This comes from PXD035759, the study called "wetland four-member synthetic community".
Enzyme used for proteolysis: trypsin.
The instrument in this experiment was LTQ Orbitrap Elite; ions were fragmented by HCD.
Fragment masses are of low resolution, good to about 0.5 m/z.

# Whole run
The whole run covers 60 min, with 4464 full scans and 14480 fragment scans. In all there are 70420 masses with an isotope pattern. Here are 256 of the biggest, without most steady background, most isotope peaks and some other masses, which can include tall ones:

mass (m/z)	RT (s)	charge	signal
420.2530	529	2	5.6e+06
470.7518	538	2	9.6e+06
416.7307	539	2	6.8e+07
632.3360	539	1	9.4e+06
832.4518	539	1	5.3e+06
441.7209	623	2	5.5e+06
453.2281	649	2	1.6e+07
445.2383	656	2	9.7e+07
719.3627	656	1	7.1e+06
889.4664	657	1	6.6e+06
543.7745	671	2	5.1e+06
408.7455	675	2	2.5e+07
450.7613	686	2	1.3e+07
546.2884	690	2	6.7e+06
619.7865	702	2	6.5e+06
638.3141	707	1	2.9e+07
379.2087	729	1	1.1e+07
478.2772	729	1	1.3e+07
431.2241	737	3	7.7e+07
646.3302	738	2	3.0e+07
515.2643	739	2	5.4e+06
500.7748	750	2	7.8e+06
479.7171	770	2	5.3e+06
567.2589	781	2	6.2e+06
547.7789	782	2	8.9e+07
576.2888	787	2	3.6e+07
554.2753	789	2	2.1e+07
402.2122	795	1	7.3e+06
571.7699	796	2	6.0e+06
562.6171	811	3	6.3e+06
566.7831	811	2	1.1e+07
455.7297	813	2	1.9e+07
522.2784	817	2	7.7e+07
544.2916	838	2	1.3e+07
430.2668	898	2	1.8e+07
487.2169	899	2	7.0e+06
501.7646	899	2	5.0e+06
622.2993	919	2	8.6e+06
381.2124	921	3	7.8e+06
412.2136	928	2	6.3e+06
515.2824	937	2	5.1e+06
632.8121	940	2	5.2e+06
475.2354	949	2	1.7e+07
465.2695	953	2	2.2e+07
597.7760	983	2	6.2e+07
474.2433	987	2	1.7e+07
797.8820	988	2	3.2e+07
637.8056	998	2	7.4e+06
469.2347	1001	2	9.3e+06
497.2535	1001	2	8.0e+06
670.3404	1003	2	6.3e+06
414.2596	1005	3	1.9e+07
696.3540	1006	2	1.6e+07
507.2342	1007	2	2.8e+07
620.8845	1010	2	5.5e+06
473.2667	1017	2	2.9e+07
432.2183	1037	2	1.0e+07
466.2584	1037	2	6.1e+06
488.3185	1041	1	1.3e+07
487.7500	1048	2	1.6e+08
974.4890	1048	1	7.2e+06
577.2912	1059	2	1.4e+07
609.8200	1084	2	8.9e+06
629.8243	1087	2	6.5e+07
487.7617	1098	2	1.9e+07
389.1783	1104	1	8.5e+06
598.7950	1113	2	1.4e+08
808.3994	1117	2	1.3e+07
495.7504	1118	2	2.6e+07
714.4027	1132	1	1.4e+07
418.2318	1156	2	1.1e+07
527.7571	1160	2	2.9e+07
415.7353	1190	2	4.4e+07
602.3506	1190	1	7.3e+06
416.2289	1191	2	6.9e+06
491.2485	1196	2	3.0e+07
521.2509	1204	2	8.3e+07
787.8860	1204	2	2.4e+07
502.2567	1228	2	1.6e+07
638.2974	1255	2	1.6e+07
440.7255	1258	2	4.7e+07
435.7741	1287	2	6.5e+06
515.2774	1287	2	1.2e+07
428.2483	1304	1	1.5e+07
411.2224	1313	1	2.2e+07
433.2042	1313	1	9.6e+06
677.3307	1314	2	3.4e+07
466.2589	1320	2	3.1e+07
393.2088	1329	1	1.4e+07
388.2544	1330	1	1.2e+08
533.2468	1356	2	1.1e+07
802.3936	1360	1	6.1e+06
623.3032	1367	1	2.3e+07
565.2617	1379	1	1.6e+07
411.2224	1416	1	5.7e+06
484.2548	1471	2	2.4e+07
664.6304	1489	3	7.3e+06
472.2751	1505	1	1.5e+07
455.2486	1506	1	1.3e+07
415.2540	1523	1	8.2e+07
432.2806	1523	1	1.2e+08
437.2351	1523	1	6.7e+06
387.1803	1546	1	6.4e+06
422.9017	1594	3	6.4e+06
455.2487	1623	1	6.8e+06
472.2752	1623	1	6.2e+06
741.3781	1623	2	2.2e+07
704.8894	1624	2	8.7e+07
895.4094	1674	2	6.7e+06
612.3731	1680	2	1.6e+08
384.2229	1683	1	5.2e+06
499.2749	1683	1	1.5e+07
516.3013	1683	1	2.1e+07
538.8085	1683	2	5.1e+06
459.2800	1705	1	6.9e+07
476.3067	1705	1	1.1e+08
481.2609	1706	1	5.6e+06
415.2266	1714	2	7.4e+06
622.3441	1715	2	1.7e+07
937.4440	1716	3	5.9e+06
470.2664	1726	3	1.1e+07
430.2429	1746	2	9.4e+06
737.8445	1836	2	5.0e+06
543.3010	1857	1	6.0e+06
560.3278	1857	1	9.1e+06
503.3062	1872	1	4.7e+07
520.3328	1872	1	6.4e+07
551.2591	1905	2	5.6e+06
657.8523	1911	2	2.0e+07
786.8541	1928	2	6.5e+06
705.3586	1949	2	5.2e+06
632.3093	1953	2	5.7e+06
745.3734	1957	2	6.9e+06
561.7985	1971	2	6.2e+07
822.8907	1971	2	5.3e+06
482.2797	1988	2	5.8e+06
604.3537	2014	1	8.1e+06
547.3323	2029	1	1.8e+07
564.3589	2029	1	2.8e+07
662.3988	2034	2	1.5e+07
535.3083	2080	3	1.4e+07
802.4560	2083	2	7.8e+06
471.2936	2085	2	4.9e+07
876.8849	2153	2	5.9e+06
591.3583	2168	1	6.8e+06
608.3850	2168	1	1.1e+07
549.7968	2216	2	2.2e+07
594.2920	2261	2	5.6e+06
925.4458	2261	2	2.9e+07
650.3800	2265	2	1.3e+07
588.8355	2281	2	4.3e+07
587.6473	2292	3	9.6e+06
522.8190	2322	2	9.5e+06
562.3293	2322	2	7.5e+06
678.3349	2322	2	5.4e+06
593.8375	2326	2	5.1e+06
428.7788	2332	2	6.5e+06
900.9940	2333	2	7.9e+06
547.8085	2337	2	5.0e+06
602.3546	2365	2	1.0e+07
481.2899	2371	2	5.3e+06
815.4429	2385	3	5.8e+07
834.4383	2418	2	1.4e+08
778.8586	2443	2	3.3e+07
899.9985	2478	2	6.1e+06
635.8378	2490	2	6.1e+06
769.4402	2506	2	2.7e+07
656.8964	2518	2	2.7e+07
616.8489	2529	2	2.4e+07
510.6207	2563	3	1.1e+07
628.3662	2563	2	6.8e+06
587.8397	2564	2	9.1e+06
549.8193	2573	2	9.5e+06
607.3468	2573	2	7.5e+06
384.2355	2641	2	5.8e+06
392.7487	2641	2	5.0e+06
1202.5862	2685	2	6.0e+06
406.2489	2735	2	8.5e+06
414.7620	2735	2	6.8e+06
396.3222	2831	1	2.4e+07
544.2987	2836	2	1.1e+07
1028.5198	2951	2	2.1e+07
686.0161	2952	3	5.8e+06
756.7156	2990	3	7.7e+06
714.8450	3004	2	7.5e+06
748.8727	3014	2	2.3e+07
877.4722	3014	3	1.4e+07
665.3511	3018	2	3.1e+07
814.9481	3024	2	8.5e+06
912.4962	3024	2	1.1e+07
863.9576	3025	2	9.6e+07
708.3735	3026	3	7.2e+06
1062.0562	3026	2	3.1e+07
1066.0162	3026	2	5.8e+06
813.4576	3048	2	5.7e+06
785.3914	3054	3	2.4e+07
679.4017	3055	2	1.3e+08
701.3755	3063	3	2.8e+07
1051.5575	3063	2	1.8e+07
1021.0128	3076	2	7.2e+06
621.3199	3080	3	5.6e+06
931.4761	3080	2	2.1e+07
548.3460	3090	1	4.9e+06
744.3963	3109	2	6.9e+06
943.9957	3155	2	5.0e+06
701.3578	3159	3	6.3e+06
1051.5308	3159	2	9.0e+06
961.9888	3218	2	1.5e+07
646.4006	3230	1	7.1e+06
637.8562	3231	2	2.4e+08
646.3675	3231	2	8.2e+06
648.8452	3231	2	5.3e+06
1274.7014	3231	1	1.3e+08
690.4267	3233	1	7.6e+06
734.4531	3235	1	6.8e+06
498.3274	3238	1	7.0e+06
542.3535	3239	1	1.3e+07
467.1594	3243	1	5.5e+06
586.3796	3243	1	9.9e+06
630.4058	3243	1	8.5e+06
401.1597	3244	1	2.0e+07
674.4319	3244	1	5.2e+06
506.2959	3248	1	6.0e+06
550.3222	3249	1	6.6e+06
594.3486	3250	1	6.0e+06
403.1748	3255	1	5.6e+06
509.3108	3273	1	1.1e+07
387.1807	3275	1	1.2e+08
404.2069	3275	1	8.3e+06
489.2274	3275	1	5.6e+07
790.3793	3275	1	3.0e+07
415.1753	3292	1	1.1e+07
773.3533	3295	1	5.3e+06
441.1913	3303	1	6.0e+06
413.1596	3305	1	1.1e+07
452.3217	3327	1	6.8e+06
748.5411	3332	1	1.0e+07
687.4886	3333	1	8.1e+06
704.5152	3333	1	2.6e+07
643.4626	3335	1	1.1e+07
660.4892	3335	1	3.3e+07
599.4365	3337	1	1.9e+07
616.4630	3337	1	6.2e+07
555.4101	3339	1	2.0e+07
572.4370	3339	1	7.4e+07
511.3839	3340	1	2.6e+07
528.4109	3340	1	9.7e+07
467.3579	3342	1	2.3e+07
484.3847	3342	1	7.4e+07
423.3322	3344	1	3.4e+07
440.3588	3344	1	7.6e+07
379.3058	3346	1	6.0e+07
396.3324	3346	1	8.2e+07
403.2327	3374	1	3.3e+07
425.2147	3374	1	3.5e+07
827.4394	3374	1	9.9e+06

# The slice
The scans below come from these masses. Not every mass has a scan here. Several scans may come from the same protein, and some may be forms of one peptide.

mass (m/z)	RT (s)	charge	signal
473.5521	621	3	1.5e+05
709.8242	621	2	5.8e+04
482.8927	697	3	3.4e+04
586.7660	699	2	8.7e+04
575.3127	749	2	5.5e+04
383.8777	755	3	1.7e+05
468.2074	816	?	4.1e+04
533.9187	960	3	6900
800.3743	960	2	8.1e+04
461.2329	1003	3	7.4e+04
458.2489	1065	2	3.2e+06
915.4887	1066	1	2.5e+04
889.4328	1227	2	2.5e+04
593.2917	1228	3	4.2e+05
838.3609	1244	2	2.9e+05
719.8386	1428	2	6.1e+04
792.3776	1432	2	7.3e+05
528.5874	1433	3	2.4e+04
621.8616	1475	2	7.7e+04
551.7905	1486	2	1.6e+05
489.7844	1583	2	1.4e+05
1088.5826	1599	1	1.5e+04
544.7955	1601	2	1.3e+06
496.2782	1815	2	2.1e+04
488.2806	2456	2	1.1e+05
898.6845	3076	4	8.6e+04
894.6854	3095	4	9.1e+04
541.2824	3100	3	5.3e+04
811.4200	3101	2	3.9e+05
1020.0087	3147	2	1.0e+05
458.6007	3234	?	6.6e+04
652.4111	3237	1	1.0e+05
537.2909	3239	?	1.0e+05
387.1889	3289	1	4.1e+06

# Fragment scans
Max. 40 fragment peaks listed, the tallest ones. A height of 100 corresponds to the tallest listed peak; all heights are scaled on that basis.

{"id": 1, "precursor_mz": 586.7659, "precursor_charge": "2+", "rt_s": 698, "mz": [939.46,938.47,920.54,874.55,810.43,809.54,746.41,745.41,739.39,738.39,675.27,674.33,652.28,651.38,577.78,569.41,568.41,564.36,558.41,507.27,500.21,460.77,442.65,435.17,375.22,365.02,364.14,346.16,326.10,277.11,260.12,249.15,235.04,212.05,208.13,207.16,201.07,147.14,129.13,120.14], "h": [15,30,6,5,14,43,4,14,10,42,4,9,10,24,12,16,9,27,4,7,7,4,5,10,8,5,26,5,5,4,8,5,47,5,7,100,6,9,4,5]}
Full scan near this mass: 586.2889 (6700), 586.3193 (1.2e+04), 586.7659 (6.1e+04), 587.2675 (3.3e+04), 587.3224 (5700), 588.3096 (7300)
Candidate: SFEASSGGGM[+15.9949]VK (secure)
Marked peaks: 147.14 -> y(1) | 507.27 -> y(5) | 564.36 -> y(6) | 651.38 -> y(7) | 326.10 -> y(7)++ | 738.39 -> y(8) | 809.54 -> y(9) | 938.47 -> y(10) | 235.04 -> b(2) | 364.14 -> b(3) | 435.17 -> b(4) | 129.13 -> y(1)-H2O | 375.22 -> y(3)-H2O | 920.54 -> y(10)-H2O | 460.77 -> y(10)-H2O++ | 346.16 -> b(3)-H2O | 207.16 -> a(2) | 577.78 -> precursor-H2O++ | 120.14 -> imm(F) | 365.02 -> b(3) M+1 | 652.28 -> y(7) M+1 | 739.39 -> y(8) M+1 | 810.43 -> y(9) M+1 | 939.46 -> y(10) M+1

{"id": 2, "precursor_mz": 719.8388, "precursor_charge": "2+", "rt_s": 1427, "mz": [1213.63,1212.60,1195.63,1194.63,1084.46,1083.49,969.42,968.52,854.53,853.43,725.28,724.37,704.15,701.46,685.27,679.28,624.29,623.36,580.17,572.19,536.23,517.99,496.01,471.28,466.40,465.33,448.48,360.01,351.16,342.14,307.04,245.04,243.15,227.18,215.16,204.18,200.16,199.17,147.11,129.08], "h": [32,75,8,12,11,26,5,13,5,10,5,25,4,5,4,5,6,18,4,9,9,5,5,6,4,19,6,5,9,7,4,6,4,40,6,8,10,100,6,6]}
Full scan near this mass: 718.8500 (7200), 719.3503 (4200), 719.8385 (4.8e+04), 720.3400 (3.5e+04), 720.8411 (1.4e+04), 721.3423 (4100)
Candidate: LIEDDETSANFGK (secure)
Marked peaks: 147.11 -> y(1) | 204.18 -> y(2) | 351.16 -> y(3) | 465.33 -> y(4) | 536.23 -> y(5) | 623.36 -> y(6) | 724.37 -> y(7) | 853.43 -> y(8) | 968.52 -> y(9) | 1083.49 -> y(10) | 1212.60 -> y(11) | 227.18 -> b(2) | 471.28 -> b(4) | 129.08 -> y(1)-H2O | 199.17 -> a(2) | 466.40 -> y(4) M+1 | 624.29 -> y(6) M+1 | 725.28 -> y(7) M+1 | 854.53 -> y(8) M+1 | 969.42 -> y(9) M+1 | 1084.46 -> y(10) M+1 | 1213.63 -> y(11) M+1

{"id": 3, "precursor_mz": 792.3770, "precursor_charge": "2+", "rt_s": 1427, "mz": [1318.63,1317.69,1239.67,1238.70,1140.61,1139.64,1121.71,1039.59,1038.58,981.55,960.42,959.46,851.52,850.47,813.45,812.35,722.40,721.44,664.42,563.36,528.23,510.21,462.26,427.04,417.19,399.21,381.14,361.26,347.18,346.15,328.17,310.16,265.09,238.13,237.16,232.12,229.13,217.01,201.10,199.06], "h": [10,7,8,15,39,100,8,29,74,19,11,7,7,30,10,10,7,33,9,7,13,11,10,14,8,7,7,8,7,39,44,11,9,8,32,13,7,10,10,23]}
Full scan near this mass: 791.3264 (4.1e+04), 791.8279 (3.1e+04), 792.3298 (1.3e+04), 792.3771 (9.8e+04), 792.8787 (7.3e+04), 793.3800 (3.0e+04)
Candidate: ESEVTGMEGTTTTLK (secure)
Marked peaks: 361.26 -> y(3) | 462.26 -> y(4) | 563.36 -> y(5) | 664.42 -> y(6) | 721.44 -> y(7) | 850.47 -> y(8) | 981.55 -> y(9) | 1038.58 -> y(10) | 1139.64 -> y(11) | 1238.70 -> y(12) | 217.01 -> b(2) | 346.15 -> b(3) | 1121.71 -> y(11)-H2O | 199.06 -> b(2)-H2O | 328.17 -> b(3)-H2O | 528.23 -> b(5)-H2O | 417.19 -> a(4) | 722.40 -> y(7) M+1 | 851.52 -> y(8) M+1 | 1039.59 -> y(10) M+1 | 1140.61 -> y(11) M+1 | 1239.67 -> y(12) M+1

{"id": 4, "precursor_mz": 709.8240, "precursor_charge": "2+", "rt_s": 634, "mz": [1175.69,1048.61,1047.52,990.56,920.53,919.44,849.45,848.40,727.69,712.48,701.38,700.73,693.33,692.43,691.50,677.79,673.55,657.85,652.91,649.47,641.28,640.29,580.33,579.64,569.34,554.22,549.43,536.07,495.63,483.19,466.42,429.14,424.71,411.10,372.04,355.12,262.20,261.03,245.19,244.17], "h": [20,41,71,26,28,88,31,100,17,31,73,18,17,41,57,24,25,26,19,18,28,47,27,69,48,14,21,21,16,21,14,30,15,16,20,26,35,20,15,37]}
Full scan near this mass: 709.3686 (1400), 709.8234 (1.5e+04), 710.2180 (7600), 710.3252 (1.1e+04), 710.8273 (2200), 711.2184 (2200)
Candidate: NEQGAAHAASGYSR (secure)
Marked peaks: 262.20 -> y(2) | 569.34 -> y(5) | 640.29 -> y(6) | 848.40 -> y(8) | 424.71 -> y(8)++ | 919.44 -> y(9) | 990.56 -> y(10) | 1047.52 -> y(11) | 1175.69 -> y(12) | 652.91 -> y(13)++ | 244.17 -> b(2) | 372.04 -> b(3) | 429.14 -> b(4) | 355.12 -> b(3)-NH3 | 411.10 -> b(4)-H2O | 483.19 -> b(5)-NH3 | 554.22 -> b(6)-NH3 | 700.73 -> precursor-H2O++ | 849.45 -> y(8) M+1 | 920.53 -> y(9) M+1 | 1048.61 -> y(11) M+1

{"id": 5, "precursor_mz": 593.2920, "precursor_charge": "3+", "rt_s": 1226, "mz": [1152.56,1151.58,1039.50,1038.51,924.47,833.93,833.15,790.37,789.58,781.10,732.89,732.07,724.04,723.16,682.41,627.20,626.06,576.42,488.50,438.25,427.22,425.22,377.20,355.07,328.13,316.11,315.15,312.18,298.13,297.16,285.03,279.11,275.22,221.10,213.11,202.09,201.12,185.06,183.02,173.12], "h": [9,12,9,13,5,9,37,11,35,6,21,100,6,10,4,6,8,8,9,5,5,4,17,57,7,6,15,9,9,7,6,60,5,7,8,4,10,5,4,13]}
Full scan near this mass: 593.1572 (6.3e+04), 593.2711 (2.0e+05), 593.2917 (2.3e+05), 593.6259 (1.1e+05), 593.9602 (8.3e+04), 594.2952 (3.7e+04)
Candidate: LSDPDVINNQDEYKK (secure)
Marked peaks: 275.22 -> y(2) | 438.25 -> y(3) | 682.41 -> y(5) | 924.47 -> y(7) | 1038.51 -> y(8) | 1151.58 -> y(9) | 576.42 -> y(9)++ | 626.06 -> y(10)++ | 732.07 -> y(12)++ | 488.50 -> y(12)+++ | 789.58 -> y(13)++ | 833.15 -> y(14)++ | 201.12 -> b(2) | 183.02 -> b(2)-H2O | 298.13 -> b(3)-H2O | 173.12 -> a(2) | 1039.50 -> y(8) M+1 | 1152.56 -> y(9) M+1

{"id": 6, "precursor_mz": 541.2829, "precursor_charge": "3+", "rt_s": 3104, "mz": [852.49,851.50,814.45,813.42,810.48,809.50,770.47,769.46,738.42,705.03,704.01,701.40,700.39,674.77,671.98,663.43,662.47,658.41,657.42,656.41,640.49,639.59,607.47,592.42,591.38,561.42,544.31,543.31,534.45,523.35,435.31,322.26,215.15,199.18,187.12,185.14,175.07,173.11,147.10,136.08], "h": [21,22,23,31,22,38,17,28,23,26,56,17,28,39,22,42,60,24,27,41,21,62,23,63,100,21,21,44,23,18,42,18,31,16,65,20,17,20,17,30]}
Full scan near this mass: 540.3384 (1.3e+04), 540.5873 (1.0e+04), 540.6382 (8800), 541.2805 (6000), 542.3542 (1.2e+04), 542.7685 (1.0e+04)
Candidate: GGAGGEEAALFAGVLFR (secure)
Marked peaks: 175.07 -> y(1) | 322.26 -> y(2) | 435.31 -> y(3) | 534.45 -> y(4) | 591.38 -> y(5) | 662.47 -> y(6) | 809.50 -> y(7) | 700.39 -> b(9) | 813.42 -> b(10) | 215.15 -> b(6)++ or a(4) | 701.40 -> b(9) M+1 | 810.48 -> y(7) M+1

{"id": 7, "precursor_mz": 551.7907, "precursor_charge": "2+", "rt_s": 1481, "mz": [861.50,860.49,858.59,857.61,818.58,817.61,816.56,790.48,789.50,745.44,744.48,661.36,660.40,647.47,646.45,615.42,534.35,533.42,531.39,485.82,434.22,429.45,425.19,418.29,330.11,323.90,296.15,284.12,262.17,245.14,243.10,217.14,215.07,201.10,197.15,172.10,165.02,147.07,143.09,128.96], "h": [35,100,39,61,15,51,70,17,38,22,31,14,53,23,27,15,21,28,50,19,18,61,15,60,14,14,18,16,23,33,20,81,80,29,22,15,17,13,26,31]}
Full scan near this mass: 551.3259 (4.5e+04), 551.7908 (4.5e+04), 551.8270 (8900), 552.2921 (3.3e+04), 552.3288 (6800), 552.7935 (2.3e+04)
Candidate: EIAEELGVSR (secure)
Marked peaks: 262.17 -> y(2) | 418.29 -> y(4) | 531.39 -> y(5) | 660.40 -> y(6) | 789.50 -> y(7) | 860.49 -> y(8) | 243.10 -> b(2) | 296.15 -> b(3)-H2O | 425.19 -> b(4)-H2O | 215.07 -> a(2) | 661.36 -> y(6) M+1 | 790.48 -> y(7) M+1 | 861.50 -> y(8) M+1

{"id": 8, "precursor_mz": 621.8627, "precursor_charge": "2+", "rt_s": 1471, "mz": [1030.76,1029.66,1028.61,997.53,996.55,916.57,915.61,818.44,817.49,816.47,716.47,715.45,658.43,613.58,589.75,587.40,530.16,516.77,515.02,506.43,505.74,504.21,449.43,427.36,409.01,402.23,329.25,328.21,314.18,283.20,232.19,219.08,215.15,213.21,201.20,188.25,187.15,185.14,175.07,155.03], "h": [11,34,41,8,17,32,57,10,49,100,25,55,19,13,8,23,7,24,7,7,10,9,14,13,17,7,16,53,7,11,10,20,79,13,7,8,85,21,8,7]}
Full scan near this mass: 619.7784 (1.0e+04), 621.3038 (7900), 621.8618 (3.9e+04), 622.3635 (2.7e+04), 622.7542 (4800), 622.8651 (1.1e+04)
Candidate: TIIVTGAGQGIGR (secure)
Marked peaks: 175.07 -> y(1) | 232.19 -> y(2) | 402.23 -> y(4) | 587.40 -> y(6) | 658.43 -> y(7) | 715.45 -> y(8) | 816.47 -> y(9) | 409.01 -> y(9)++ | 915.61 -> y(10) | 1028.61 -> y(11) | 515.02 -> y(11)++ | 215.15 -> b(2) | 328.21 -> b(3) | 427.36 -> b(4) | 449.43 -> y(10)-H2O++ | 187.15 -> a(2) | 716.47 -> y(8) M+1 | 817.49 -> y(9) M+1 | 916.57 -> y(10) M+1 | 1029.66 -> y(11) M+1

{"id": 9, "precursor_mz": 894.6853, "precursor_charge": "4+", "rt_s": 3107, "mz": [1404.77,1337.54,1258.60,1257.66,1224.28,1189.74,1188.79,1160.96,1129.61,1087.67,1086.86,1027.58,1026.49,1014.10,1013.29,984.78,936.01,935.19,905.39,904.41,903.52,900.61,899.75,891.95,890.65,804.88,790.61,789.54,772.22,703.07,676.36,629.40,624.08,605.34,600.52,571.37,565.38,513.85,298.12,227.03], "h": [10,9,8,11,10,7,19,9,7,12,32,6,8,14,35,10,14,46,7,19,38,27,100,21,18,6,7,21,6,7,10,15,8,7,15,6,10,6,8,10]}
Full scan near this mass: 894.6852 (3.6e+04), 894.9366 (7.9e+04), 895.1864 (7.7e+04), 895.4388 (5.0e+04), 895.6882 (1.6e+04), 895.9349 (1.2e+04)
Candidate: DGRLYAINPEAGFFGVAPGTSLDSNPNAMHSIEK (probable)
Marked peaks: 1026.49 -> y(9) | 513.85 -> y(9)++ | 899.75 -> y(17)++ | 935.19 -> y(18)++ | 984.78 -> y(19)++ | 1013.29 -> y(20)++ | 1086.86 -> y(21)++ | 1188.79 -> y(23)++ | 1224.28 -> y(24)++ | 1337.54 -> y(26)++ | 891.95 -> y(26)+++ | 605.34 -> b(5) | 676.36 -> b(6) | 789.54 -> b(7) | 903.52 -> b(8) | 1129.61 -> b(10) | 565.38 -> b(10)++ | 1257.66 -> b(12) | 629.40 -> b(12)++ | 1404.77 -> b(13) | 703.07 -> b(13)++ | 804.88 -> b(15)++ | 790.61 -> b(7) M+1 | 904.41 -> b(8) M+1 | 1027.58 -> y(9) M+1 | 1258.60 -> b(12) M+1

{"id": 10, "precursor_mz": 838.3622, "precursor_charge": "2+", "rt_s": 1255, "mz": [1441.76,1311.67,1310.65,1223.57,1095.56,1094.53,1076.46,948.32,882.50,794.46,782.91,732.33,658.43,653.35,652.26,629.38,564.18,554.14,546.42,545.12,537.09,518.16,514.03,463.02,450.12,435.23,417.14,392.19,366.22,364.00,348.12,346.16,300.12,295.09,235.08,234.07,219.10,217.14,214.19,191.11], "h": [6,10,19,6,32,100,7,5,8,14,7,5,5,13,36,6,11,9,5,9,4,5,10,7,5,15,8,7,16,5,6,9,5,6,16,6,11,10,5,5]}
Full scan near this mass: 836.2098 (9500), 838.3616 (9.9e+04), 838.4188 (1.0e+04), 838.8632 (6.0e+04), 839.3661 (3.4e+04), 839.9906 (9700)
Candidate: AFM[+15.9949]SEPDTEPYSASK (secure)
Marked peaks: 234.07 -> y(2) | 392.19 -> y(4) | 652.26 -> y(6) | 882.50 -> y(8) | 1094.53 -> y(10) | 1223.57 -> y(11) | 1310.65 -> y(12) | 219.10 -> b(2) | 366.22 -> b(3) | 217.14 -> y(2)-NH3 | 1076.46 -> y(10)-H2O | 348.12 -> b(3)-H2O | 435.23 -> b(4)-H2O | 564.18 -> b(5)-H2O | 191.11 -> a(2) | 554.14 -> a(5) | 653.35 -> y(6) M+1 | 1095.56 -> y(10) M+1 | 1311.67 -> y(12) M+1

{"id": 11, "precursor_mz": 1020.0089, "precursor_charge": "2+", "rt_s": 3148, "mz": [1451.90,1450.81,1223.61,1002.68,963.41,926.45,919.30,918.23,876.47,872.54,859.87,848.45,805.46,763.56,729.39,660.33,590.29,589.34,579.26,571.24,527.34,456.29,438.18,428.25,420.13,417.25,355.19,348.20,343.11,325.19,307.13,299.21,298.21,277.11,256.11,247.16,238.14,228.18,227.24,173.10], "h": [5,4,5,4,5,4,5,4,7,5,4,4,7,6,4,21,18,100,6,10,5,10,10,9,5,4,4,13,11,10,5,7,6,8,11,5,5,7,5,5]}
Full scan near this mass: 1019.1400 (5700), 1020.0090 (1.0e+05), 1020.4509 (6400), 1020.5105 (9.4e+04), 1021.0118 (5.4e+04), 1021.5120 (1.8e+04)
Candidate: LYAINPEAGFFGVAPGTSLD (probable)
Marked peaks: 247.16 -> y(2) | 589.34 -> y(6) | 660.33 -> y(7) | 963.41 -> y(10) | 277.11 -> b(2) | 348.20 -> b(3) | 872.54 -> b(8) | 1223.61 -> b(11) | 1450.81 -> b(14) | 417.25 -> y(4)-H2O | 571.24 -> y(6)-H2O | 590.29 -> y(6) M+1

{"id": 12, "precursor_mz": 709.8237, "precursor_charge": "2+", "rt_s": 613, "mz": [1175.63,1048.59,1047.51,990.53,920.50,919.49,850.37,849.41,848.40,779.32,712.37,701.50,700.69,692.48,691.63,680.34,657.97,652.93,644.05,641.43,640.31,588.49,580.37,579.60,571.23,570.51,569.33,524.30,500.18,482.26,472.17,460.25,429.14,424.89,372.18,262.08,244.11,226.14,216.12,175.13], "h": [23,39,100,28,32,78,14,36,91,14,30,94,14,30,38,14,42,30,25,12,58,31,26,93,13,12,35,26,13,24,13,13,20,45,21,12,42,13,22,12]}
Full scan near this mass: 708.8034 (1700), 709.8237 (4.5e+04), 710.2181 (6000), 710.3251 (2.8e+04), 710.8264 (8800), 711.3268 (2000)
Same precursor as scan 4 and at about the same time. Shared peaks include scan 4's y(6), y(8), y(8)++, y(9), y(10), y(11), y(12) and y(13)++.
Candidate: NEQGAAHAASGYSR (secure)
Marked peaks: 175.13 -> y(1) | 262.08 -> y(2) | 569.33 -> y(5) | 640.31 -> y(6) | 848.40 -> y(8) | 424.89 -> y(8)++ | 919.49 -> y(9) | 990.53 -> y(10) | 1047.51 -> y(11) | 524.30 -> y(11)++ | 1175.63 -> y(12) | 588.49 -> y(12)++ | 652.93 -> y(13)++ | 244.11 -> b(2) | 372.18 -> b(3) | 429.14 -> b(4) | 500.18 -> b(5) | 571.23 -> b(6) | 779.32 -> b(8) | 644.05 -> y(13)-H2O++ | 226.14 -> b(2)-H2O | 216.12 -> a(2) | 472.17 -> a(5) | 680.34 -> a(7) | 460.25 -> y(9)++ or b(10)-H2O++ | 482.26 -> y(4) or b(5)-H2O | 700.69 -> precursor-H2O++ | 570.51 -> y(5) M+1 | 641.43 -> y(6) M+1 | 849.41 -> y(8) M+1 | 920.50 -> y(9) M+1 | 1048.59 -> y(11) M+1

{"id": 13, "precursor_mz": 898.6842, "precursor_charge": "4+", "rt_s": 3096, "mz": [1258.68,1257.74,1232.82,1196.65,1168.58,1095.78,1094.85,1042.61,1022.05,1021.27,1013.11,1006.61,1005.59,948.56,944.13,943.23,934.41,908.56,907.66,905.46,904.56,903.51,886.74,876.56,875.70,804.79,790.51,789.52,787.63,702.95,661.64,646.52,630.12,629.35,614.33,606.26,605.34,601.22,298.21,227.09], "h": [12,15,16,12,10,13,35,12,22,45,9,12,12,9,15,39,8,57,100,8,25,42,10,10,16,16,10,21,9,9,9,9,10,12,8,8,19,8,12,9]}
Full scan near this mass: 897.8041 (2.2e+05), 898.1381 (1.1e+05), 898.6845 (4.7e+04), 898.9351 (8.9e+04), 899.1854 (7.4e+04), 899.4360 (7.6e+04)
Relative to scan 9, the neutral mass is about 16.00 Da heavier. The peaks in common include scan 9's b(5), b(7), b(8), b(12) and b(13)++. Shifted by that mass, divided by the ion's charge: scan 9's y(9) to 1042.61, y(17)++ to 907.66, y(18)++ to 943.23, y(20)++ to 1021.27, y(21)++ to 1094.85.
Candidate: DGRLYAINPEAGFFGVAPGTSLDSNPNAM[+15.9949]HSIEK (probable)
Marked peaks: 1042.61 -> y(9) | 907.66 -> y(17)++ | 943.23 -> y(18)++ | 1021.27 -> y(20)++ | 1094.85 -> y(21)++ | 1196.65 -> y(23)++ | 605.34 -> b(5) | 789.52 -> b(7) | 903.51 -> b(8) | 601.22 -> b(11)++ | 1257.74 -> b(12) | 702.95 -> b(13)++ | 629.35 -> b(12)++ or y(18)+++ | 606.26 -> b(5) M+1 | 790.51 -> b(7) M+1 | 904.56 -> b(8) M+1 | 1258.68 -> b(12) M+1

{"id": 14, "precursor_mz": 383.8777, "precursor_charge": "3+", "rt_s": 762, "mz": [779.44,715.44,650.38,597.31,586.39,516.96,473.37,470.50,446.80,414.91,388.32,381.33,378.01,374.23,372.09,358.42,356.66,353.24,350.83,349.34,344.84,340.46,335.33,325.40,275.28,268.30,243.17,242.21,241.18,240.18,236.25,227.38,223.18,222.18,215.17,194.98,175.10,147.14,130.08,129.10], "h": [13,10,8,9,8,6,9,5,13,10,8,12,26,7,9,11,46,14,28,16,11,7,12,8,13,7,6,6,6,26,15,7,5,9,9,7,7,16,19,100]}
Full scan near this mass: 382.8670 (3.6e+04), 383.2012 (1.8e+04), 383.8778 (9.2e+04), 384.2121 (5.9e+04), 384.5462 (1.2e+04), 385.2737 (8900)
Candidate: EKIEDM[+15.9949]IKK (secure)
Marked peaks: 147.14 -> y(1) | 275.28 -> y(2) | 388.32 -> y(3) | 194.98 -> y(3)++ | 268.30 -> y(4)++ | 650.38 -> y(5) | 779.44 -> y(6) | 446.80 -> y(7)++ | 129.10 -> y(1)-H2O | 240.18 -> b(2)-H2O | 353.24 -> b(3)-H2O | 597.31 -> b(5)-H2O | 378.01 -> precursor-H2O+++

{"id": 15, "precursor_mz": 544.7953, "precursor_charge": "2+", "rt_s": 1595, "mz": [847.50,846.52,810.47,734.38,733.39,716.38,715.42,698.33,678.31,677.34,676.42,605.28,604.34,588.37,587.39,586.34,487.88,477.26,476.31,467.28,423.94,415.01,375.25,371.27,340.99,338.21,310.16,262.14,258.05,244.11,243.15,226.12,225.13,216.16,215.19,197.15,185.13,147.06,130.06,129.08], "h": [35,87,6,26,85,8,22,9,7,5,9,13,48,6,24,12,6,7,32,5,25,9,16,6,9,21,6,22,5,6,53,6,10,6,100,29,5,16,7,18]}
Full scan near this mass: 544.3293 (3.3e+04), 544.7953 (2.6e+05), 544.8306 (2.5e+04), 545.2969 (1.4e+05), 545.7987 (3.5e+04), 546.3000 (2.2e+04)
Candidate: ELLEQTLDK (secure)
Marked peaks: 147.06 -> y(1) | 262.14 -> y(2) | 375.25 -> y(3) | 476.31 -> y(4) | 604.34 -> y(5) | 733.39 -> y(6) | 846.52 -> y(7) | 423.94 -> y(7)++ | 243.15 -> b(2) | 129.08 -> y(1)-H2O | 586.34 -> y(5)-H2O | 587.39 -> y(5)-NH3 | 715.42 -> y(6)-H2O | 225.13 -> b(2)-H2O | 338.21 -> b(3)-H2O | 467.28 -> b(4)-H2O | 810.47 -> b(7)-NH3 | 215.19 -> a(2) | 477.26 -> y(4) M+1 | 588.37 -> y(5)-NH3 M+1 | 605.28 -> y(5) M+1 | 734.38 -> y(6) M+1 | 847.50 -> y(7) M+1

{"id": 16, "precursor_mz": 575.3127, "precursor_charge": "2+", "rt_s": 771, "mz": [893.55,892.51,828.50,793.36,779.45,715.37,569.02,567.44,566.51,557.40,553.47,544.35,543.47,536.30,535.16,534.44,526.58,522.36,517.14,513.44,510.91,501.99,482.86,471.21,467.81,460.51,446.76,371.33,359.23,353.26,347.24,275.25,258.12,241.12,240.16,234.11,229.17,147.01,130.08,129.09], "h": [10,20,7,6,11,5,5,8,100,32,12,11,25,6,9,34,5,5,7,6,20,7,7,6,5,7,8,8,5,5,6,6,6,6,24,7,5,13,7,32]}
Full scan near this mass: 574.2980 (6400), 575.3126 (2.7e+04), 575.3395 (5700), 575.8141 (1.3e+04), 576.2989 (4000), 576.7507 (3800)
The same neutral mass as scan 14, at another charge and at about the same time. The peaks in common include that scan's y(1), y(2), y(6) and y(7)++.
Candidate: EKIEDM[+15.9949]IKK (secure)
Marked peaks: 147.01 -> y(1) | 275.25 -> y(2) | 535.16 -> y(4) | 779.45 -> y(6) | 892.51 -> y(7) | 446.76 -> y(7)++ | 510.91 -> y(8)++ | 371.33 -> b(3) | 129.09 -> y(1)-H2O | 240.16 -> b(2)-H2O | 353.26 -> b(3)-H2O | 566.51 -> precursor-H2O++ | 893.55 -> y(7) M+1

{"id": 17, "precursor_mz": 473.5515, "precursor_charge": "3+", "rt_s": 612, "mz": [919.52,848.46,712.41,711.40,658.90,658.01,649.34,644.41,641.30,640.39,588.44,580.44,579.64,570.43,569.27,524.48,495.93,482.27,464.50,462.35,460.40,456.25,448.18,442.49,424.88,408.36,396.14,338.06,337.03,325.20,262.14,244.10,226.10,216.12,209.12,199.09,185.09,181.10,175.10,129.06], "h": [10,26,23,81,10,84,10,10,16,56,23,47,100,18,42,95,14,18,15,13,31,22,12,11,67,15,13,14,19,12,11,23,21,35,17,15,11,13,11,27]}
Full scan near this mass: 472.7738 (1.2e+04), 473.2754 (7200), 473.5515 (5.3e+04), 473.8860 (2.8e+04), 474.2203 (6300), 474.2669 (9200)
The same neutral mass as scan 12, in a different charge state and at about the same time. The peaks in common include scan 12's y(2), y(5), y(6), y(8), y(8)++, y(9), y(11)++ and y(12)++.
Candidate: NEQGAAHAASGYSR (secure)
Marked peaks: 175.10 -> y(1) | 262.14 -> y(2) | 482.27 -> y(4) | 569.27 -> y(5) | 640.39 -> y(6) | 711.40 -> y(7) | 848.46 -> y(8) | 424.88 -> y(8)++ | 919.52 -> y(9) | 460.40 -> y(9)++ | 495.93 -> y(10)++ | 524.48 -> y(11)++ | 588.44 -> y(12)++ | 244.10 -> b(2) | 579.64 -> b(12)++ | 226.10 -> b(2)-H2O | 216.12 -> a(2) | 570.43 -> y(5) M+1 | 641.30 -> y(6) M+1 | 712.41 -> y(7) M+1

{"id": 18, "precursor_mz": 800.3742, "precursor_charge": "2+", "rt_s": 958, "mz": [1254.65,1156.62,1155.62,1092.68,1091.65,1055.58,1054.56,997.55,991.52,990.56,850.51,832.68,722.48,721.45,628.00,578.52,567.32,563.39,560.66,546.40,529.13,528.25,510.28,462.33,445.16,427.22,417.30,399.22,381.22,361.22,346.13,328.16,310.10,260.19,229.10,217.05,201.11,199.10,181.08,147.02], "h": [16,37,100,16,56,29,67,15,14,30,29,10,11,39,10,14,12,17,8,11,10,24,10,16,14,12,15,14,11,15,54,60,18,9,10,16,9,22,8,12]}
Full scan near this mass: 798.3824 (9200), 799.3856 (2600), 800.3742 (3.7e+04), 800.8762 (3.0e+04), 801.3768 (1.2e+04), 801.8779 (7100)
Relative to scan 3, this peptide measures about 15.99 Da heavier. The peaks in common include that scan's b(2), b(3), y(4), y(5), y(7) and y(8). Moved by the same mass: that scan's y(9) to 997.55, y(10) to 1054.56, y(11) to 1155.62, y(12) to 1254.65.
Candidate: ESEVTGM[+15.9949]EGTTTTLK (secure)
Marked peaks: 147.02 -> y(1) | 260.19 -> y(2) | 462.33 -> y(4) | 563.39 -> y(5) | 721.45 -> y(7) | 850.51 -> y(8) | 997.55 -> y(9) | 1054.56 -> y(10) | 1155.62 -> y(11) | 578.52 -> y(11)++ | 1254.65 -> y(12) | 628.00 -> y(12)++ | 217.05 -> b(2) | 346.13 -> b(3) | 445.16 -> b(4) | 199.10 -> b(2)-H2O | 328.16 -> b(3)-H2O | 427.22 -> b(4)-H2O | 528.25 -> b(5)-H2O | 361.22 -> y(3) or y(7)++ | 546.40 -> y(5)-NH3 or b(5) | 529.13 -> b(5)-H2O M+1 | 722.48 -> y(7) M+1 | 1055.58 -> y(10) M+1 | 1156.62 -> y(11) M+1

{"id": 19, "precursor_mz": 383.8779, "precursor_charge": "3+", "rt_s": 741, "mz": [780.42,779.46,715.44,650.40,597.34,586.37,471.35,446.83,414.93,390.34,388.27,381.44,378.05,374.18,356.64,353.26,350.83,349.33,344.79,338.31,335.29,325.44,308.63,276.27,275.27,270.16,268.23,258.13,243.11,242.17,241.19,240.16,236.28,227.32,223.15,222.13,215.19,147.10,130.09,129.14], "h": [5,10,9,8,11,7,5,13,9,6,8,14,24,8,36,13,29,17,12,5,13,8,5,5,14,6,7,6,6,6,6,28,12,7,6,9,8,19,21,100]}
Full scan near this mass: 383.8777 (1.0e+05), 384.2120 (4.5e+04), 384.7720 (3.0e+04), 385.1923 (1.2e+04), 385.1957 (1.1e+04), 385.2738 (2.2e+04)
Same precursor as scan 14 and at about the same time. Shared peaks include scan 14's y(1), y(2), y(3), y(4)++, y(5), y(6) and y(7)++.
Candidate: EKIEDM[+15.9949]IKK (secure)
Marked peaks: 147.10 -> y(1) | 275.27 -> y(2) | 388.27 -> y(3) | 268.23 -> y(4)++ | 650.40 -> y(5) | 779.46 -> y(6) | 390.34 -> y(6)++ | 446.83 -> y(7)++ | 129.14 -> y(1)-H2O | 240.16 -> b(2)-H2O | 353.26 -> b(3)-H2O | 597.34 -> b(5)-H2O | 381.44 -> y(6)-H2O++ or b(6)++ | 378.05 -> precursor-H2O+++ | 780.42 -> y(6) M+1

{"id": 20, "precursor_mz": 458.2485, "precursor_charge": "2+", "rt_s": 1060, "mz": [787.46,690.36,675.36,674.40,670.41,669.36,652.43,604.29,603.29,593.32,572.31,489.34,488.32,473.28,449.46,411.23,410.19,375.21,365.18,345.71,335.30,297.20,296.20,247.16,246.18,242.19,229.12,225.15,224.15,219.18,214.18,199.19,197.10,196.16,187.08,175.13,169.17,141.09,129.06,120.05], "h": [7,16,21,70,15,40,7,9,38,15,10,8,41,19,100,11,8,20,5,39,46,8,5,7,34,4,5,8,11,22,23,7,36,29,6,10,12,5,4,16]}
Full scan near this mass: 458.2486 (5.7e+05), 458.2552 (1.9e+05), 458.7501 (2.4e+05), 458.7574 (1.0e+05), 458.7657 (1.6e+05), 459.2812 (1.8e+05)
Candidate: QLADLEAR (secure)
Marked peaks: 175.13 -> y(1) | 246.18 -> y(2) | 375.21 -> y(3) | 488.32 -> y(4) | 603.29 -> y(5) | 674.40 -> y(6) | 787.46 -> y(7) | 242.19 -> b(2) | 229.12 -> y(2)-NH3 | 224.15 -> b(2)-H2O | 296.20 -> b(3)-NH3 | 410.19 -> b(4)-H2O | 411.23 -> b(4)-NH3 | 652.43 -> b(6)-H2O | 214.18 -> a(2) | 449.46 -> precursor-H2O++ | 489.34 -> y(4) M+1 | 604.29 -> y(5) M+1 | 675.36 -> y(6) M+1

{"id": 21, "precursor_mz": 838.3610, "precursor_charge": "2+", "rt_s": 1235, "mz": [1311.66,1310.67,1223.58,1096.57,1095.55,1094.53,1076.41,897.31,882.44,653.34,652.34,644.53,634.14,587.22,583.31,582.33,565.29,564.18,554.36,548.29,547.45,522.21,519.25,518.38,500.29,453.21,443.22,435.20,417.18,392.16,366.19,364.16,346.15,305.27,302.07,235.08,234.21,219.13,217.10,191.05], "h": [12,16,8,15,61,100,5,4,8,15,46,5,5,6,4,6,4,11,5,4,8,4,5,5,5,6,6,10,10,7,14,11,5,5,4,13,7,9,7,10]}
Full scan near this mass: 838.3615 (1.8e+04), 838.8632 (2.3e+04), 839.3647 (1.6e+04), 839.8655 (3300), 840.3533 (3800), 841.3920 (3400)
The same precursor as scan 10 and at about the same time. Recurring here: scan 10's b(3), y(2), y(4), y(6), y(8), y(10), y(11) and y(12).
Candidate: AFM[+15.9949]SEPDTEPYSASK (secure)
Marked peaks: 234.21 -> y(2) | 305.27 -> y(3) | 392.16 -> y(4) | 652.34 -> y(6) | 882.44 -> y(8) | 1094.53 -> y(10) | 1223.58 -> y(11) | 1310.67 -> y(12) | 219.13 -> b(2) | 366.19 -> b(3) | 453.21 -> b(4) | 582.33 -> b(5) | 217.10 -> y(2)-NH3 | 1076.41 -> y(10)-H2O | 435.20 -> b(4)-H2O | 564.18 -> b(5)-H2O | 191.05 -> a(2) | 554.36 -> a(5) | 565.29 -> b(5)-H2O M+1 | 653.34 -> y(6) M+1 | 1095.55 -> y(10) M+1 | 1311.66 -> y(12) M+1

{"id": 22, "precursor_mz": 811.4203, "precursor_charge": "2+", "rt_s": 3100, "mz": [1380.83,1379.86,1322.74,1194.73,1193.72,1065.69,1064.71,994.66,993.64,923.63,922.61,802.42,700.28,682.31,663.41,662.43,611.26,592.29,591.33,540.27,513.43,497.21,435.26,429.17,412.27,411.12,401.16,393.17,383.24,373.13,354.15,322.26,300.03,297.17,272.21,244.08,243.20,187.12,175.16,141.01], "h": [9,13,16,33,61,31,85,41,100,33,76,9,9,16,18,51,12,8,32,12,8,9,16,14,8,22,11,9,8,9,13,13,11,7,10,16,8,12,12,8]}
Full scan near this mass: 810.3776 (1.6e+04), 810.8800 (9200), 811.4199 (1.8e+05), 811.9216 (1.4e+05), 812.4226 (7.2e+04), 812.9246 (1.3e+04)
Same neutral mass as scan 6, in a different charge state and at about the same time. Shared peaks include that scan's b(9), y(1), y(2), y(3), y(5) and y(6).
Candidate: GGAGGEEAALFAGVLFR (secure)
Marked peaks: 175.16 -> y(1) | 322.26 -> y(2) | 435.26 -> y(3) | 591.33 -> y(5) | 662.43 -> y(6) | 922.61 -> y(8) | 993.64 -> y(9) | 497.21 -> y(9)++ | 1064.71 -> y(10) | 1193.72 -> y(11) | 1322.74 -> y(12) | 1379.86 -> y(13) | 243.20 -> b(4) | 300.03 -> b(5) | 429.17 -> b(6) | 700.28 -> b(9) | 411.12 -> b(6)-H2O | 540.27 -> b(7)-H2O | 611.26 -> b(8)-H2O | 682.31 -> b(9)-H2O | 272.21 -> a(5) | 401.16 -> a(6) | 802.42 -> precursor-H2O++ | 412.27 -> b(6)-H2O M+1 | 592.29 -> y(5) M+1 | 663.41 -> y(6) M+1 | 923.63 -> y(8) M+1 | 994.66 -> y(9) M+1 | 1065.69 -> y(10) M+1 | 1194.73 -> y(11) M+1 | 1380.83 -> y(13) M+1

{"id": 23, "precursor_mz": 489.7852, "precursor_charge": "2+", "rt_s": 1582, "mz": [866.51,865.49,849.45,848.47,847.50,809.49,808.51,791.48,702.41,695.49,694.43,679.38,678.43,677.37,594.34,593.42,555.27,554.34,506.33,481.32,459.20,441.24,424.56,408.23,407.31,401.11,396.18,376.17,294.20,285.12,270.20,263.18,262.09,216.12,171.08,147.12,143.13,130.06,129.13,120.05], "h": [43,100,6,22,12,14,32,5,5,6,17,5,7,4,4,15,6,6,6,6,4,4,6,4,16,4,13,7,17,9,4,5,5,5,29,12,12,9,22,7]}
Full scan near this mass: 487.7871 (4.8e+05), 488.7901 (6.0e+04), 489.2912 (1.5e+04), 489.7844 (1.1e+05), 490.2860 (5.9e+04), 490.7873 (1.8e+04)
Candidate: IGNTSVLFK (secure)
Marked peaks: 147.12 -> y(1) | 294.20 -> y(2) | 407.31 -> y(3) | 506.33 -> y(4) | 593.42 -> y(5) | 694.43 -> y(6) | 808.51 -> y(7) | 865.49 -> y(8) | 171.08 -> b(2) | 285.12 -> b(3) | 129.13 -> y(1)-H2O | 677.37 -> y(6)-NH3 | 791.48 -> y(7)-NH3 | 847.50 -> y(8)-H2O | 848.47 -> y(8)-NH3 | 554.34 -> b(6)-H2O | 555.27 -> b(6)-NH3 | 143.13 -> a(2) | 120.05 -> imm(F) | 408.23 -> y(3) M+1 | 594.34 -> y(5) M+1 | 695.49 -> y(6) M+1 | 809.49 -> y(7) M+1 | 849.45 -> y(8)-NH3 M+1 | 866.51 -> y(8) M+1

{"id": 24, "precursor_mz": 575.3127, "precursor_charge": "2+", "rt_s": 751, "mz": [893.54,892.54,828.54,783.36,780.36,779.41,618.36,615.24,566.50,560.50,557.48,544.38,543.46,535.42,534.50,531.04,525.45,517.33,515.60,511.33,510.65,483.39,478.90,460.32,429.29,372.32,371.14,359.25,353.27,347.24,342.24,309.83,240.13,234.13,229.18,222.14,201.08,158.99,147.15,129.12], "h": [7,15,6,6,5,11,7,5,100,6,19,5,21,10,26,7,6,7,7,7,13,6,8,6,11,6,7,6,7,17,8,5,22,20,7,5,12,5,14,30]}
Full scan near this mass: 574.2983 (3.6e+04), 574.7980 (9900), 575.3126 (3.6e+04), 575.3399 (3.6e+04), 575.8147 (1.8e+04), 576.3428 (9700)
The same precursor as scan 16 and at about the same time. The peaks in common include scan 16's b(3), y(1), y(6) and y(7).
Candidate: EKIEDM[+15.9949]IKK (secure)
Marked peaks: 147.15 -> y(1) | 779.41 -> y(6) | 892.54 -> y(7) | 371.14 -> b(3) | 615.24 -> b(5) | 129.12 -> y(1)-H2O | 517.33 -> y(4)-H2O | 240.13 -> b(2)-H2O | 353.27 -> b(3)-H2O | 483.39 -> b(4)-NH3 | 566.50 -> precursor-H2O++ | 780.36 -> y(6) M+1 | 893.54 -> y(7) M+1

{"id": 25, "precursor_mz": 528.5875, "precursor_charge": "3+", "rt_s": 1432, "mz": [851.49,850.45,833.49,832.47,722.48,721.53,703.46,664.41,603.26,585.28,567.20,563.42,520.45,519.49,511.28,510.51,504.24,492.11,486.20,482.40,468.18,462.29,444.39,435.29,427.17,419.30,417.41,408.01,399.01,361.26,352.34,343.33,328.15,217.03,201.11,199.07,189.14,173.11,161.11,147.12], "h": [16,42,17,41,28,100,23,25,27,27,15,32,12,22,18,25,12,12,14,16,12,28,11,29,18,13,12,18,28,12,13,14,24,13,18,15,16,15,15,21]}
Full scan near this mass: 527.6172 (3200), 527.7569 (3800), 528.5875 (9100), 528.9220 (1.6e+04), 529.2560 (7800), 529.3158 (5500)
The same neutral mass as scan 3, in a different charge state and at about the same time. Shared peaks include scan 3's b(2), y(3), y(4), y(5), y(6), y(7) and y(8).
Candidate: ESEVTGMEGTTTTLK (secure)
Marked peaks: 147.12 -> y(1) | 361.26 -> y(3) | 462.29 -> y(4) | 563.42 -> y(5) | 664.41 -> y(6) | 721.53 -> y(7) | 850.45 -> y(8) | 217.03 -> b(2) | 603.26 -> b(6) | 703.46 -> y(7)-H2O | 352.34 -> y(7)-H2O++ | 199.07 -> b(2)-H2O | 328.15 -> b(3)-H2O | 427.17 -> b(4)-H2O | 585.28 -> b(6)-H2O | 189.14 -> a(2) | 722.48 -> y(7) M+1 | 851.49 -> y(8) M+1

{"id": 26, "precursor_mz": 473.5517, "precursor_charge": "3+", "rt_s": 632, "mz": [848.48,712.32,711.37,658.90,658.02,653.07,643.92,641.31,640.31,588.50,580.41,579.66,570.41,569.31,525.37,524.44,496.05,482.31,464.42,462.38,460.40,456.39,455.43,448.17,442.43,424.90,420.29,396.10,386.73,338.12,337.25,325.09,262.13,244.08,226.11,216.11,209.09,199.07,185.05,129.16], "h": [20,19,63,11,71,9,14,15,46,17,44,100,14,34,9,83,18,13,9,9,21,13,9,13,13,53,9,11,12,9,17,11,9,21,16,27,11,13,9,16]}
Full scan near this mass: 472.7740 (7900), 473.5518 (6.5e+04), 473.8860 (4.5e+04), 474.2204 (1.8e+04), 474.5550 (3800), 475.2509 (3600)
Same neutral mass as scan 4, at another charge and at about the same time. Shared peaks include that scan's b(2), y(2), y(5), y(6), y(8), y(8)++ and y(13)++.
Candidate: NEQGAAHAASGYSR (secure)
Marked peaks: 262.13 -> y(2) | 482.31 -> y(4) | 569.31 -> y(5) | 640.31 -> y(6) | 711.37 -> y(7) | 848.48 -> y(8) | 424.90 -> y(8)++ | 496.05 -> y(10)++ | 524.44 -> y(11)++ | 588.50 -> y(12)++ | 653.07 -> y(13)++ | 244.08 -> b(2) | 579.66 -> b(12)++ | 226.11 -> b(2)-H2O | 216.11 -> a(2) | 460.40 -> y(9)++ or b(10)-H2O++ | 570.41 -> y(5) M+1 | 641.31 -> y(6) M+1 | 712.32 -> y(7) M+1

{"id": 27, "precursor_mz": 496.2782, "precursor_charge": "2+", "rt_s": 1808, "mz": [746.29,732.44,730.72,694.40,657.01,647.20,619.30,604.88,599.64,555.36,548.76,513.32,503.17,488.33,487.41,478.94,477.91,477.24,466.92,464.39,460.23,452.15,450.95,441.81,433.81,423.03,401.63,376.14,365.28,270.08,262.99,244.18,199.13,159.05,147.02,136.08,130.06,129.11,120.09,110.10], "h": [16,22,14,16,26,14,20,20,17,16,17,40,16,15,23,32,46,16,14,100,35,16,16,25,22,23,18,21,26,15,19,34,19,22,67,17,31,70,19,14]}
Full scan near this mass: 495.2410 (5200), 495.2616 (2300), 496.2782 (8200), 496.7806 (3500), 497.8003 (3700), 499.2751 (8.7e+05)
Candidate: M[+15.9949]DLKDLLK (probable); or DM[+15.9949]ILDKIK (outside chance)
More than one sequence is compatible with the scan.
Marked peaks, assuming the first: 147.02 -> y(1) | 365.28 -> y(6)++ | 262.99 -> b(2) | 376.14 -> b(3) | 619.30 -> b(5) | 732.44 -> b(6) | 129.11 -> y(1)-H2O | 120.09 -> a(1) | 487.41 -> precursor-H2O++

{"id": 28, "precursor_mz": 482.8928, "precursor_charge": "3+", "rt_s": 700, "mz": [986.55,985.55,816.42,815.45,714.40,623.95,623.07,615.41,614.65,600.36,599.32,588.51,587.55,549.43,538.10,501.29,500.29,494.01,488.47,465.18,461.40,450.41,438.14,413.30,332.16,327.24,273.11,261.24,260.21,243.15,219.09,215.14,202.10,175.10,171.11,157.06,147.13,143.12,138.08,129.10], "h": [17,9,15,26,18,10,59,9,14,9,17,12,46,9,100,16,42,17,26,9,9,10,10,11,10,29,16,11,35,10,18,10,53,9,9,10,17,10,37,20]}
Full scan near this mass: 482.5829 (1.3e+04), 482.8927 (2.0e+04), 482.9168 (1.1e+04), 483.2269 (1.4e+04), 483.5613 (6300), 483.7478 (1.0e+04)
Candidate: AM[+15.9949]LESNADVSTHR (secure)
Marked peaks: 175.10 -> y(1) | 413.30 -> y(3) | 500.29 -> y(4) | 599.32 -> y(5) | 714.40 -> y(6) | 450.41 -> y(8)++ | 986.55 -> y(9) | 494.01 -> y(9)++ | 219.09 -> b(2) | 332.16 -> b(3) | 549.43 -> y(10)-H2O++ | 157.06 -> y(1)-H2O or y(2)++ | 501.29 -> y(4) M+1 | 600.36 -> y(5) M+1

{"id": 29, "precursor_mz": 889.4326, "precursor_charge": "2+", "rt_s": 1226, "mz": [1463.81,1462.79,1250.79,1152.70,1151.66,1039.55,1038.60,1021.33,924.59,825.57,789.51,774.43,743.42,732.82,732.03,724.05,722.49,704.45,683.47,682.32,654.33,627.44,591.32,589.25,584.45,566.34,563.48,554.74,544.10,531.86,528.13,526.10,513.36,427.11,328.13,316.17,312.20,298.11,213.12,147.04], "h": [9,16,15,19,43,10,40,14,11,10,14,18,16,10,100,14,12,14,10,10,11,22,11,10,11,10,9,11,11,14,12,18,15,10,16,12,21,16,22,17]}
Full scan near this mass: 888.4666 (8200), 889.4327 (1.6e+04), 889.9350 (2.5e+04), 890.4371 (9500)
Same neutral mass as scan 5, in a different charge state and at about the same time. Recurring here: that scan's y(5), y(7), y(8), y(9), y(12)++ and y(13)++.
Candidate: LSDPDVINNQDEYKK (secure)
Marked peaks: 147.04 -> y(1) | 682.32 -> y(5) | 924.59 -> y(7) | 1038.60 -> y(8) | 1151.66 -> y(9) | 1250.79 -> y(10) | 683.47 -> y(11)++ | 1462.79 -> y(12) | 732.03 -> y(12)++ | 789.51 -> y(13)++ | 316.17 -> b(3) | 528.13 -> b(5) | 627.44 -> b(6) | 298.11 -> b(3)-H2O | 722.49 -> b(7)-H2O | 1039.55 -> y(8) M+1 | 1152.70 -> y(9) M+1 | 1463.81 -> y(12) M+1

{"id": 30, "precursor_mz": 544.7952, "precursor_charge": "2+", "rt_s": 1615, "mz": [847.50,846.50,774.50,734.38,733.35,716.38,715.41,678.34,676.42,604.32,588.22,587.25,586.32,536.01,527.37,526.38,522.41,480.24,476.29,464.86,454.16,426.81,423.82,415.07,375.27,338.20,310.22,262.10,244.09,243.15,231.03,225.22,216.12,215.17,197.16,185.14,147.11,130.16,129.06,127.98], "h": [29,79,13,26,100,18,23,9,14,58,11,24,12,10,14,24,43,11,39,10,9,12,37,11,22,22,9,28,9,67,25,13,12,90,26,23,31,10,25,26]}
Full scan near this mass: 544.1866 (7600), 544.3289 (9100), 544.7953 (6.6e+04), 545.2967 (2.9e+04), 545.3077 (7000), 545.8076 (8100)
Same precursor as scan 15 and at about the same time. Recurring here: scan 15's y(1), y(2), y(3), y(4), y(5), y(6), y(7) and y(7)++.
Candidate: ELLEQTLDK (secure)
Marked peaks: 147.11 -> y(1) | 262.10 -> y(2) | 375.27 -> y(3) | 476.29 -> y(4) | 604.32 -> y(5) | 733.35 -> y(6) | 846.50 -> y(7) | 423.82 -> y(7)++ | 480.24 -> y(8)++ | 243.15 -> b(2) | 586.32 -> y(5)-H2O | 715.41 -> y(6)-H2O | 225.22 -> b(2)-H2O | 338.20 -> b(3)-H2O | 215.17 -> a(2) | 536.01 -> precursor-H2O++ | 734.38 -> y(6) M+1 | 847.50 -> y(7) M+1

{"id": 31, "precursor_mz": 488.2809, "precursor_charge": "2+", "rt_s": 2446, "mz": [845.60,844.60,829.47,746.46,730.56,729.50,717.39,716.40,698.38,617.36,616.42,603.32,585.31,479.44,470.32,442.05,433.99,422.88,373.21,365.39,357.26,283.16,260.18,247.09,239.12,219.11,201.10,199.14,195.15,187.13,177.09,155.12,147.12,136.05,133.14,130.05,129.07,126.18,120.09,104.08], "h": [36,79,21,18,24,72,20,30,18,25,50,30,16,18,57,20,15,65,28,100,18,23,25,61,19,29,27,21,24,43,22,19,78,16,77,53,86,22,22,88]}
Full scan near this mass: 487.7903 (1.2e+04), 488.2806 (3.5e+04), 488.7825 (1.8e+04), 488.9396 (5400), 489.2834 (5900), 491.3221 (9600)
Against scan 27, this peptide measures about 15.99 Da lighter. The peaks in common include scan 27's y(1) and y(6)++. Shifted by that mass: scan 27's b(2) to 247.09, b(5) to 603.32, b(6) to 716.40.
Candidate: MDLKDLLK (secure)
Marked peaks: 147.12 -> y(1) | 260.18 -> y(2) | 373.21 -> y(3) | 616.42 -> y(5) | 729.50 -> y(6) | 365.39 -> y(6)++ | 844.60 -> y(7) | 422.88 -> y(7)++ | 247.09 -> b(2) | 603.32 -> b(5) | 716.40 -> b(6) | 829.47 -> b(7) | 129.07 -> y(1)-H2O | 585.31 -> b(5)-H2O | 698.38 -> b(6)-H2O | 219.11 -> a(2) | 479.44 -> precursor-H2O++ | 617.36 -> y(5) M+1 | 730.56 -> y(6) M+1 | 845.60 -> y(7) M+1

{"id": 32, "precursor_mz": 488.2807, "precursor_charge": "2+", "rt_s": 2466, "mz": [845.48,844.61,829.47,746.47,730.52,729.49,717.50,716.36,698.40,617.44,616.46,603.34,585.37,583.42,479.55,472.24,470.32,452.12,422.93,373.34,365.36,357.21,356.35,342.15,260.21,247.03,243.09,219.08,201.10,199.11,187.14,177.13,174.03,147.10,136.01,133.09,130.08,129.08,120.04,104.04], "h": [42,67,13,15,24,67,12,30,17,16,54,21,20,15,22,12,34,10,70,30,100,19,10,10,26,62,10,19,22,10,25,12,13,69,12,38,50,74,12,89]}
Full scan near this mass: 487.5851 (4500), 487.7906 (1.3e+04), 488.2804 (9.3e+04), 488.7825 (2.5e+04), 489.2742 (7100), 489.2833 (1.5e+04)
The same precursor as scan 31 and at about the same time. Recurring here: scan 31's y(1), y(2), y(3), y(5), y(6), y(6)++, y(7) and y(7)++.
Candidate: MDLKDLLK (secure)
Marked peaks: 147.10 -> y(1) | 260.21 -> y(2) | 373.34 -> y(3) | 616.46 -> y(5) | 729.49 -> y(6) | 365.36 -> y(6)++ | 844.61 -> y(7) | 422.93 -> y(7)++ | 247.03 -> b(2) | 603.34 -> b(5) | 716.36 -> b(6) | 829.47 -> b(7) | 129.08 -> y(1)-H2O | 243.09 -> y(2)-NH3 | 342.15 -> b(3)-H2O | 585.37 -> b(5)-H2O | 698.40 -> b(6)-H2O | 219.08 -> a(2) | 356.35 -> y(3)-NH3 or y(6)-H2O++ | 479.55 -> precursor-H2O++ | 617.44 -> y(5) M+1 | 717.50 -> b(6) M+1 | 730.52 -> y(6) M+1 | 845.48 -> y(7) M+1

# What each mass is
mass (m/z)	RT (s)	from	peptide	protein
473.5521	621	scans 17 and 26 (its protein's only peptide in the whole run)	NEQGAAHAASGYSR	Acetolactate synthase (B8I1U0) (rests on one peptide)
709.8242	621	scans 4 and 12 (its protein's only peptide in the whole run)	NEQGAAHAASGYSR	Acetolactate synthase (B8I1U0) (rests on one peptide)
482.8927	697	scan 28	AM[+15.9949]LESNADVSTHR	TrkA-N domain protein (B8I3Z5)
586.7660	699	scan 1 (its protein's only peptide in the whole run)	SFEASSGGGM[+15.9949]VK	Nucleoid-associated protein DVU_3199 (Q725L4) (rests on one peptide)
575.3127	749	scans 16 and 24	EKIEDM[+15.9949]IKK	General stress protein (B8I192)
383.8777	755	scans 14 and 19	EKIEDM[+15.9949]IKK	General stress protein (B8I192)
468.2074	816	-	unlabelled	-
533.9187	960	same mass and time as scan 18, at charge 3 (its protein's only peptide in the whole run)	ESEVTGM[+15.9949]EGTTTTLK	DUF1934 domain-containing protein (B8I591) (rests on one peptide)
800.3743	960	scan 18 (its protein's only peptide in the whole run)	ESEVTGM[+15.9949]EGTTTTLK	DUF1934 domain-containing protein (B8I591) (rests on one peptide)
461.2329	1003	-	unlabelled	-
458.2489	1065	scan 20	QLADLEAR	pckG
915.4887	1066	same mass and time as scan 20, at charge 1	QLADLEAR	pckG
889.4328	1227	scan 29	LSDPDVINNQDEYKK	prfA
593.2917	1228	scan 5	LSDPDVINNQDEYKK	prfA
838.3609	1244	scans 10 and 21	AFM[+15.9949]SEPDTEPYSASK	Short-chain dehydrogenase/reductase SDR (B8I030)
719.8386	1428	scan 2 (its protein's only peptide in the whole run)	LIEDDETSANFGK	Flagellar hook-associated protein 3 (B8I4D0) (rests on one peptide)
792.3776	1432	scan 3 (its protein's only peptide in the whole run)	ESEVTGMEGTTTTLK	DUF1934 domain-containing protein (B8I591) (rests on one peptide)
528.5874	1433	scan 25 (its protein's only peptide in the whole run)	ESEVTGMEGTTTTLK	DUF1934 domain-containing protein (B8I591) (rests on one peptide)
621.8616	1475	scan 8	TIIVTGAGQGIGR	Short-chain dehydrogenase/reductase SDR (B8I030)
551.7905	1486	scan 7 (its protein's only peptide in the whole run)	EIAEELGVSR	Transcriptional regulator, DeoR family (B8I9D6) (rests on one peptide)
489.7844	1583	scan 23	IGNTSVLFK	TrkA-N domain protein (B8I3Z5)
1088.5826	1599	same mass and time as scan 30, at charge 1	ELLEQTLDK	prfA
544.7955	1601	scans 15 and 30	ELLEQTLDK	prfA
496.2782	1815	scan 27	M[+15.9949]DLKDLLK	General stress protein (B8I192)
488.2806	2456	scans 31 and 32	MDLKDLLK	General stress protein (B8I192)
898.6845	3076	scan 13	DGRLYAINPEAGFFGVAPGTSLDSNPNAM[+15.9949]HSIEK	pckG
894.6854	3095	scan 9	DGRLYAINPEAGFFGVAPGTSLDSNPNAMHSIEK	pckG
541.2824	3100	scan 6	GGAGGEEAALFAGVLFR	prfA
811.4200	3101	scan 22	GGAGGEEAALFAGVLFR	prfA
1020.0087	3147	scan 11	LYAINPEAGFFGVAPGTSLD	pckG
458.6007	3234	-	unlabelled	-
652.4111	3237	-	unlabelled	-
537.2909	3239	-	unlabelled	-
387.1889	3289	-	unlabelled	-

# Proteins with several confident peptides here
- Scans 5, 6, 15, 22, 29 and 30: 3 peptides of Peptide chain release factor 1 (prfA, B8I562). These scans cover residues 19-33, 63-71 and 116-132 of its 359 residues.
- Scans 8, 10 and 21: 2 peptides of Short-chain dehydrogenase/reductase SDR (Ccel_1173, B8I030). These scans cover residues 8-20 and 145-159 of its 256 residues.
- Scans 9, 11, 13 and 20: 3 peptides of Phosphoenolpyruvate carboxykinase [GTP] (pckG, B8I519). These scans cover residues 294-327 and 587-594 of its 597 residues.
- Scans 14, 16, 19, 24, 27, 31 and 32: 2 peptides of General stress protein (Ccel_1336, B8I192). These scans cover residues 1-8 and 73-81 of its 105 residues.
- Scans 23 and 28: 2 peptides of TrkA-N domain protein (Ccel_2083, B8I3Z5). These scans cover residues 128-149 of its 210 residues.